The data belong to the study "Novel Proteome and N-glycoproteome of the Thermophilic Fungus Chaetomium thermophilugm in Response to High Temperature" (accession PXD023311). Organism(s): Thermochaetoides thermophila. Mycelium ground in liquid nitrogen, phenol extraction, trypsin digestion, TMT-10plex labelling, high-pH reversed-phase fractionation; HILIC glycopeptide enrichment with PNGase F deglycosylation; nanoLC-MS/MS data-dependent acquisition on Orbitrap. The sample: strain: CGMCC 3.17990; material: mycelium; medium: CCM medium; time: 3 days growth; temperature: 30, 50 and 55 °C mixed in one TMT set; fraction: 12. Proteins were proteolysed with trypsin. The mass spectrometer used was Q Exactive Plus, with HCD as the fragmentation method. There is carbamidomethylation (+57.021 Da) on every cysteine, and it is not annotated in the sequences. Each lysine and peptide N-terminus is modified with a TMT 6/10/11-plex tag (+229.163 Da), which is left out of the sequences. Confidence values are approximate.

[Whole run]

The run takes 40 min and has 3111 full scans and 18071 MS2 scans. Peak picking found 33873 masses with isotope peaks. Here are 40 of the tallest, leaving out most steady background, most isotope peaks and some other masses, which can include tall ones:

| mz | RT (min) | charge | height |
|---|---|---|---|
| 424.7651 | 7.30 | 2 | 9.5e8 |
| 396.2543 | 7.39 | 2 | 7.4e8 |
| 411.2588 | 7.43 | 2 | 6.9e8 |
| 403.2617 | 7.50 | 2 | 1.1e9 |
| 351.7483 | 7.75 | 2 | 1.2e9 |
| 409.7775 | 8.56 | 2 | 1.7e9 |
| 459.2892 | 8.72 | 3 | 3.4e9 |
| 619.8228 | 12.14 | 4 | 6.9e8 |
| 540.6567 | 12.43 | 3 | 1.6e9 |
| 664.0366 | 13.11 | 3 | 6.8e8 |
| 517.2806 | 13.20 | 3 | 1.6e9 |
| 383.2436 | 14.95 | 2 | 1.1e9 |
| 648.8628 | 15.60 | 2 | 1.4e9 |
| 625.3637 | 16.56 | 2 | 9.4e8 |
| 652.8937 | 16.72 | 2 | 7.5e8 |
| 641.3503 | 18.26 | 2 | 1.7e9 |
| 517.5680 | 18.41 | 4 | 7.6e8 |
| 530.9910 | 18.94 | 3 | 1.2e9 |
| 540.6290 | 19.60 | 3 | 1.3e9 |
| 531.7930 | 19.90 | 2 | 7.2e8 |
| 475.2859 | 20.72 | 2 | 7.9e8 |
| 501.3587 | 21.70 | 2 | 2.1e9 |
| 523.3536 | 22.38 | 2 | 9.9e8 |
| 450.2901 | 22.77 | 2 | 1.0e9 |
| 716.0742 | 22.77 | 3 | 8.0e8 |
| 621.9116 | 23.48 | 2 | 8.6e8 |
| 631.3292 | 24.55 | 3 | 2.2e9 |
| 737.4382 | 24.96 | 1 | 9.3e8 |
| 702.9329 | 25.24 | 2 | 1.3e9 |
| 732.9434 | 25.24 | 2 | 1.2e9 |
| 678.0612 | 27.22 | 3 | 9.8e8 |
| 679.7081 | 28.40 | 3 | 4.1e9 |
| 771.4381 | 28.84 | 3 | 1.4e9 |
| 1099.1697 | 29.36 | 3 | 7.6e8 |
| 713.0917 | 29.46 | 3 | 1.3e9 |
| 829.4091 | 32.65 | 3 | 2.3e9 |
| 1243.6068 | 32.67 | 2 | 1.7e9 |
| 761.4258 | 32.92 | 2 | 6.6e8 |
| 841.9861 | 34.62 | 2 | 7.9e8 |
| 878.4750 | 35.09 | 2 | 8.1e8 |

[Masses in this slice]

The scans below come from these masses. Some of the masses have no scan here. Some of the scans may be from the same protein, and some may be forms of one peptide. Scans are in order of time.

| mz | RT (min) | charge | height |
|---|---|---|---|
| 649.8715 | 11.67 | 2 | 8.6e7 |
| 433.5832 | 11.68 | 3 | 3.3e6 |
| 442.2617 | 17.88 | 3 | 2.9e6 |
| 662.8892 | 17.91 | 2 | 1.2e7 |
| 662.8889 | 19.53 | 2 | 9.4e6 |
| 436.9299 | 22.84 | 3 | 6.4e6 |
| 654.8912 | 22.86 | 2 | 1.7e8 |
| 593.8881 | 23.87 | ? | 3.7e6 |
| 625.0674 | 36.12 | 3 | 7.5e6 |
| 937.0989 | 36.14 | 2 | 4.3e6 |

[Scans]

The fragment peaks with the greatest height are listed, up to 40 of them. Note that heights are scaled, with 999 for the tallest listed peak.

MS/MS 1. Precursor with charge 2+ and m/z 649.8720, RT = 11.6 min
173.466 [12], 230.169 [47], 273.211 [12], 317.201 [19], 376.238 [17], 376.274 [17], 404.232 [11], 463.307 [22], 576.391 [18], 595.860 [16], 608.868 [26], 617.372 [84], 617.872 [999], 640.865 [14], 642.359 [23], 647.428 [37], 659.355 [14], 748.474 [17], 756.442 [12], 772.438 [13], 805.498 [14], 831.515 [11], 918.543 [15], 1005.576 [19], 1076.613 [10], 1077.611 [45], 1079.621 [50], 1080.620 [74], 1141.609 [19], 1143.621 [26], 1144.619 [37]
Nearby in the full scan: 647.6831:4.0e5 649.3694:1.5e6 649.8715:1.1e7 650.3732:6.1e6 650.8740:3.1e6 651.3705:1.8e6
Peak identities:
y(1) +K: 376.27
y(2) +S: 463.31
y(3) +L: 576.39
y(4) +A: 647.43
y(5) +T: 748.47
b(1) +S: 317.20
b(2) +S: 404.23
y(6)-CH4SO: 831.52
y(7)-CH4SO: 918.54
b(5)-CH4SO: 659.36
b(6)-CH4SO: 772.44
a(2): 376.24
prec-CH4SO²⁺: 617.87
prec-H2O²⁺: 640.87
whole tag: 230.17
Peptide candidates:
1. SSM[Oxidation]TALSK: 90%
From: Elongation factor 2 (CTHT_0033570, G0S5T7, Chaetomium thermophilum)

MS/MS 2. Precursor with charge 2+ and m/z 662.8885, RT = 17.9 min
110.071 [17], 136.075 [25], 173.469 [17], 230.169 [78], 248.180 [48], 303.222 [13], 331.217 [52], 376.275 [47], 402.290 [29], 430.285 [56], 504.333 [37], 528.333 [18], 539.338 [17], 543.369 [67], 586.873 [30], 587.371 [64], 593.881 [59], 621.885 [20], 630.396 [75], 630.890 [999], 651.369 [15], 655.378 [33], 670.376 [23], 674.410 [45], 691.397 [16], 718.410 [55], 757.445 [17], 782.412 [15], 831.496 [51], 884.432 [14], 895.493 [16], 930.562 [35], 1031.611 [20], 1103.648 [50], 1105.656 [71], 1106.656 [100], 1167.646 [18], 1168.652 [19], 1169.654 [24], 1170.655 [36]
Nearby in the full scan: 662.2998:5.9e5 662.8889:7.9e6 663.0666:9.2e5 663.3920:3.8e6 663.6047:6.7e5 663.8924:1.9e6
Peak identities:
y(1) +K: 376.28
y(3) +GA: 504.33
y(4) +M[Oxidation]: 651.37
y(5) +M: 782.41
y(6) +L: 895.49
b(1) +T: 331.22
b(2) +V: 430.29
b(3) +L: 543.37
b(4) +M: 674.41
y(4)-CH4SO: 587.37
y(5)-CH4SO: 718.41
y(6)-CH4SO: 831.50
y(7)-CH4SO: 930.56
b(5)-CH4SO: 757.45
a(1): 303.22
a(2): 402.29
prec-CH4SO²⁺: 630.89
whole tag: 230.17
Peptide candidates:
1. TVLMM[Oxidation]GAK: 99%
From: Elongation factor 2 (CTHT_0033570, G0S5T7, Chaetomium thermophilum)

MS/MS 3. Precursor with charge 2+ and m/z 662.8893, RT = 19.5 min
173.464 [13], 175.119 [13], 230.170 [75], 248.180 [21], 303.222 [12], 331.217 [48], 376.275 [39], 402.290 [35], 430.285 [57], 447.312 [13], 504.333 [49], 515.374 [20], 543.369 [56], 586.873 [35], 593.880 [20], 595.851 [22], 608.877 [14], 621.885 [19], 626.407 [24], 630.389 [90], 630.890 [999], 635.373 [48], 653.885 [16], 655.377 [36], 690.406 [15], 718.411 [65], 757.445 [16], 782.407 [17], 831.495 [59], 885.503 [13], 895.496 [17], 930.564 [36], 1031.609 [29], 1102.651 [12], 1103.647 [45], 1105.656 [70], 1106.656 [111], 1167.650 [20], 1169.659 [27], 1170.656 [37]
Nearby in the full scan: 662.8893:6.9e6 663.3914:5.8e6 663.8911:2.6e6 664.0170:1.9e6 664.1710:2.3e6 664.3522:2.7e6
Same precursor as scan 2, but 2 min later. A modification may sit on another residue here, which would move the fragments between the two sites. The peaks in common include scan 2's b(1), b(2), b(3), y(1), y(3), y(5) and y(6).
Peak identities:
y(1) +K: 376.28
y(2) +A: 447.31
y(3) +G: 504.33
y(4) +M: 635.37
y(5) +M[Oxidation]: 782.41
y(6) +L: 895.50
b(1) +T: 331.22
b(2) +V: 430.29
b(3) +L: 543.37
b(4) +M[Oxidation]: 690.41
y(5)-CH4SO: 718.41
y(6)-CH4SO: 831.50
y(7)-CH4SO: 930.56
b(4)-CH4SO: 626.41
b(5)-CH4SO: 757.45
b(7)-CH4SO: 885.50
a(1): 303.22
a(2): 402.29
a(3): 515.37
prec-CH4SO²⁺: 630.89
prec-H2O²⁺: 653.89
whole tag: 230.17
Peptide candidates:
1. TVLM[Oxidation]MGAK: 99%
From: Elongation factor 2 (CTHT_0033570, G0S5T7, Chaetomium thermophilum)

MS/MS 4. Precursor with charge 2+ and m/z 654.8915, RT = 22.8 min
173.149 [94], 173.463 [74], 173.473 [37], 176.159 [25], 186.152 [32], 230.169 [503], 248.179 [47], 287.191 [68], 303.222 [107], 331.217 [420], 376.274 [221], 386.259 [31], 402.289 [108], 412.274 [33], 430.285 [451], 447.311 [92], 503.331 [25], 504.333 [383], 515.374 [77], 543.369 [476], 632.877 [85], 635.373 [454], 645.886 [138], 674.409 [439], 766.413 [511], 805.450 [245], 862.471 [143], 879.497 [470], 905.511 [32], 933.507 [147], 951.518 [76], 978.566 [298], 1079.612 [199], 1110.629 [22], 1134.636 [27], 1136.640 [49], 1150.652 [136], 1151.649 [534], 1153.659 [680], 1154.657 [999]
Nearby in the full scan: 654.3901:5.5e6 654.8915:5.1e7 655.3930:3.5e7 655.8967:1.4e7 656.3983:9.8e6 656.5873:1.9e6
Relative to scan 2, the neutral mass is about 15.99 Da lighter. Recurring here: scan 2's b(1), b(2), b(3), b(4), y(1) and y(3). Moved by the same mass: scan 2's y(4) to 635.37, y(5) to 766.41, y(6) to 879.50.
Peak identities:
y(1) +K: 376.27
y(2) +A: 447.31
y(3) +G: 504.33
y(4) +M: 635.37
y(5) +M: 766.41
y(6) +L: 879.50
y(7) +V: 978.57
b(1) +T: 331.22
b(2) +V: 430.29
b(3) +L: 543.37
b(4) +M: 674.41
b(5) +M: 805.45
b(6) +G: 862.47
b(7) +A: 933.51
b(2)-H2O: 412.27
a(1): 303.22
a(2): 402.29
a(3): 515.37
a(7): 905.51
prec-H2O²⁺: 645.89
whole tag: 230.17
Peptide candidates:
1. TVLMMGAK: 99%
From: Elongation factor 2 (CTHT_0033570, G0S5T7, Chaetomium thermophilum)

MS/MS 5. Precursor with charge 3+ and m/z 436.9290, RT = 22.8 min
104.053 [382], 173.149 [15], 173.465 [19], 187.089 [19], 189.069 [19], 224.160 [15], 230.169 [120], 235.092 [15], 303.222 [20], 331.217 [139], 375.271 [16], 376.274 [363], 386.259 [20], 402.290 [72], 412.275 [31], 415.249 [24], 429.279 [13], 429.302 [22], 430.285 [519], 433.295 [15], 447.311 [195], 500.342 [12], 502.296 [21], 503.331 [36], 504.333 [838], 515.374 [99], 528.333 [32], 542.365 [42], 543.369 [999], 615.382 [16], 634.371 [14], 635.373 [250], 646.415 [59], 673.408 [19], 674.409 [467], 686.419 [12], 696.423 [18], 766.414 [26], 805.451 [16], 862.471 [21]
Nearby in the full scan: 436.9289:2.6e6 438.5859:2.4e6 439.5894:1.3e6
The same neutral mass as scan 4, in a different charge state and at about the same time. Recurring here: scan 4's b(4), b(5), b(6), y(1), y(2), y(3), y(4) and y(5).
Peak identities:
y(1) +K: 376.27
y(2) +A: 447.31
y(2)²⁺: 224.16
y(3) +G: 504.33
y(4) +M: 635.37
y(5) +M: 766.41
b(1) +T: 331.22
b(2) +V: 430.29
b(3) +L: 543.37
b(4) +M: 674.41
b(5) +M: 805.45
b(6) +G: 862.47
y(2)-H2O: 429.30
b(2)-H2O: 412.28
a(1): 303.22
a(2): 402.29
a(3): 515.37
a(4): 646.42
int MG: 189.07
M immonium: 104.05
whole tag: 230.17
Peptide candidates:
1. TVLMMGAK: 99%
From: Elongation factor 2 (CTHT_0033570, G0S5T7, Chaetomium thermophilum)

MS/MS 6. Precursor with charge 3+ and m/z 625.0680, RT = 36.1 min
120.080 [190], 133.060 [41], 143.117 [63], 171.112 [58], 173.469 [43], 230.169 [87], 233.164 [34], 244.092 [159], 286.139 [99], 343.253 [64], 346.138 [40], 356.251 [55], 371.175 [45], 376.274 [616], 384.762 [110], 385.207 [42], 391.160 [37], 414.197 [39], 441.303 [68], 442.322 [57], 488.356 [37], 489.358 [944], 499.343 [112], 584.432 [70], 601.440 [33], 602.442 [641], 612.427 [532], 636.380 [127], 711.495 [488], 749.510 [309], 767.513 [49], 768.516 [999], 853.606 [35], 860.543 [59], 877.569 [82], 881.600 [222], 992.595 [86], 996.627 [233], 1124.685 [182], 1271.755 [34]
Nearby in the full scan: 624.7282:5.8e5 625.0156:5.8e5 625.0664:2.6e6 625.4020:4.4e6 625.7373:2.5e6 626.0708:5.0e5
Peak identities:
y(1) +K: 376.27
y(2) +L: 489.36
y(3) +L: 602.44
y(4) +F: 749.51
y(5) +Q: 877.57
y(6) +D: 992.60
b(1) +I: 343.25
b(2) +V: 442.32
b(3) +G: 499.34
b(4) +L: 612.43
b(5) +V: 711.50
b(6) +G: 768.52
b(7) +I: 881.60
b(8) +D: 996.63
b(9) +Q: 1124.69
b(10) +F: 1271.76
y(3)-H2O: 584.43
y(5)-NH3: 860.54
a(7): 853.61
int GL-CO: 143.12
int GL: 171.11
int DQ: 244.09
int GID: 286.14
int VGID: 385.21
int DQF: 391.16
int GIDQ: 414.20
F immonium: 120.08
whole tag: 230.17
Peptide candidates:
1. IVGLVGIDQFLLK: 99%
From: Elongation factor 2 (CTHT_0033570, G0S5T7, Chaetomium thermophilum)

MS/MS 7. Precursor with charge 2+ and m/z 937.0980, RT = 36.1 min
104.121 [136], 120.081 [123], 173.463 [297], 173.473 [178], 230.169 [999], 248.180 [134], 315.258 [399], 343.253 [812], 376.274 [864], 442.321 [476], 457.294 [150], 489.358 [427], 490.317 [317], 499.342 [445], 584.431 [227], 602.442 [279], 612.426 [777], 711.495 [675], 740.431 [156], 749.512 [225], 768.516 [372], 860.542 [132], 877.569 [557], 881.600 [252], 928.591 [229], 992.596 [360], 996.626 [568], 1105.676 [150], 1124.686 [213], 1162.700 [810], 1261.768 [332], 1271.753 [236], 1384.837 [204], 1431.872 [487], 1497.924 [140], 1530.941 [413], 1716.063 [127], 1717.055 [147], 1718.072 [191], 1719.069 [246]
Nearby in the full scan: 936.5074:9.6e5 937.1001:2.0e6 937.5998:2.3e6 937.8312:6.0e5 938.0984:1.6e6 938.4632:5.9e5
Same neutral mass as scan 6, at another charge and at about the same time. The peaks in common include that scan's b(9), b(10), y(1), y(2), y(3), y(4), y(5) and y(6).
Peak identities:
y(1) +K: 376.27
y(2) +L: 489.36
y(3) +L: 602.44
y(4) +F: 749.51
y(5) +Q: 877.57
y(6) +D: 992.60
y(7) +I: 1105.68
y(8) +G: 1162.70
y(9) +V: 1261.77
y(11) +GL: 1431.87
y(12) +V: 1530.94
b(1) +I: 343.25
b(2) +V: 442.32
b(3) +G: 499.34
b(4) +L: 612.43
b(5) +V: 711.50
b(6) +G: 768.52
b(7) +I: 881.60
b(8) +D: 996.63
b(9) +Q: 1124.69
b(10) +F: 1271.75
b(11) +L: 1384.84
b(12) +L: 1497.92
y(3)-H2O: 584.43
y(5)-NH3: 860.54
a(1): 315.26
prec-NH3²⁺: 928.59
F immonium: 120.08
whole tag: 230.17
Peptide candidates:
1. IVGLVGIDQFLLK: 99%
From: Elongation factor 2 (CTHT_0033570, G0S5T7, Chaetomium thermophilum)

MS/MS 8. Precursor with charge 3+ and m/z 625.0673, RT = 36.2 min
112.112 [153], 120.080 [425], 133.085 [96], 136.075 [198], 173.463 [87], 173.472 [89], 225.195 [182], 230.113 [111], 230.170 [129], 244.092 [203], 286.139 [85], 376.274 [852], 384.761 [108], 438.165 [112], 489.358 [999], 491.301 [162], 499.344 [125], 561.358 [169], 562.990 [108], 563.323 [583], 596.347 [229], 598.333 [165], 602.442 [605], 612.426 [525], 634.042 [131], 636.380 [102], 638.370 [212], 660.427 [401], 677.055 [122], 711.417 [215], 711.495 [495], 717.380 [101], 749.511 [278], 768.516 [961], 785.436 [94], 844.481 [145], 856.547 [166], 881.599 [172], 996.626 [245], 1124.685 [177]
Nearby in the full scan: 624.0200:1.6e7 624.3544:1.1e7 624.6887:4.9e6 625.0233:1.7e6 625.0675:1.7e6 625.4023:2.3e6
The same neutral mass as scan 7, in a different charge state and at about the same time. Shared peaks include scan 7's b(6), b(7), b(8), b(9), y(1), y(2), y(3) and y(4).
Peak identities:
y(1) +K: 376.27
y(2) +L: 489.36
y(3) +L: 602.44
y(4) +F: 749.51
b(3) +IVG: 499.34
b(4) +L: 612.43
b(5) +V: 711.50
b(6) +G: 768.52
b(7) +I: 881.60
b(8) +D: 996.63
b(9) +Q: 1124.69
int DQ: 244.09
int GID: 286.14
F immonium: 120.08
whole tag: 230.17
Peptide candidates:
1. IVGLVGIDQFLLK: 99%
From: Elongation factor 2 (CTHT_0033570, G0S5T7, Chaetomium thermophilum)

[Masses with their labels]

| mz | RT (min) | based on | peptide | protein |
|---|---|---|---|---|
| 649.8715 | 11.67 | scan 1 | SSM[Oxidation]TALSK | Elongation factor 2 (G0S5T7) |
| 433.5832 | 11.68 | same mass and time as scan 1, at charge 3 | SSM[Oxidation]TALSK | Elongation factor 2 (G0S5T7) |
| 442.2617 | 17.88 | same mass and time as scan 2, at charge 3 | TVLMM[Oxidation]GAK | Elongation factor 2 (G0S5T7) |
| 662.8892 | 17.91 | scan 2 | TVLMM[Oxidation]GAK | Elongation factor 2 (G0S5T7) |
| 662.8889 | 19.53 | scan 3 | TVLM[Oxidation]MGAK | Elongation factor 2 (G0S5T7) |
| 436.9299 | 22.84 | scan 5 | TVLMMGAK | Elongation factor 2 (G0S5T7) |
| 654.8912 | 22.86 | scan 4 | TVLMMGAK | Elongation factor 2 (G0S5T7) |
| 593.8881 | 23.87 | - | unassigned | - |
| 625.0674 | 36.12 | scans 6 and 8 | IVGLVGIDQFLLK | Elongation factor 2 (G0S5T7) |
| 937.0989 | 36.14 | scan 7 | IVGLVGIDQFLLK | Elongation factor 2 (G0S5T7) |

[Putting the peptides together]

- Scans 1, 2, 3, 4, 5, 6, 7 and 8: 3 peptides of Elongation factor 2 (CTHT_0033570, G0S5T7, Chaetomium thermophilum). These scans cover residues 436-443, 455-467 and 573-580 of its 845 residues.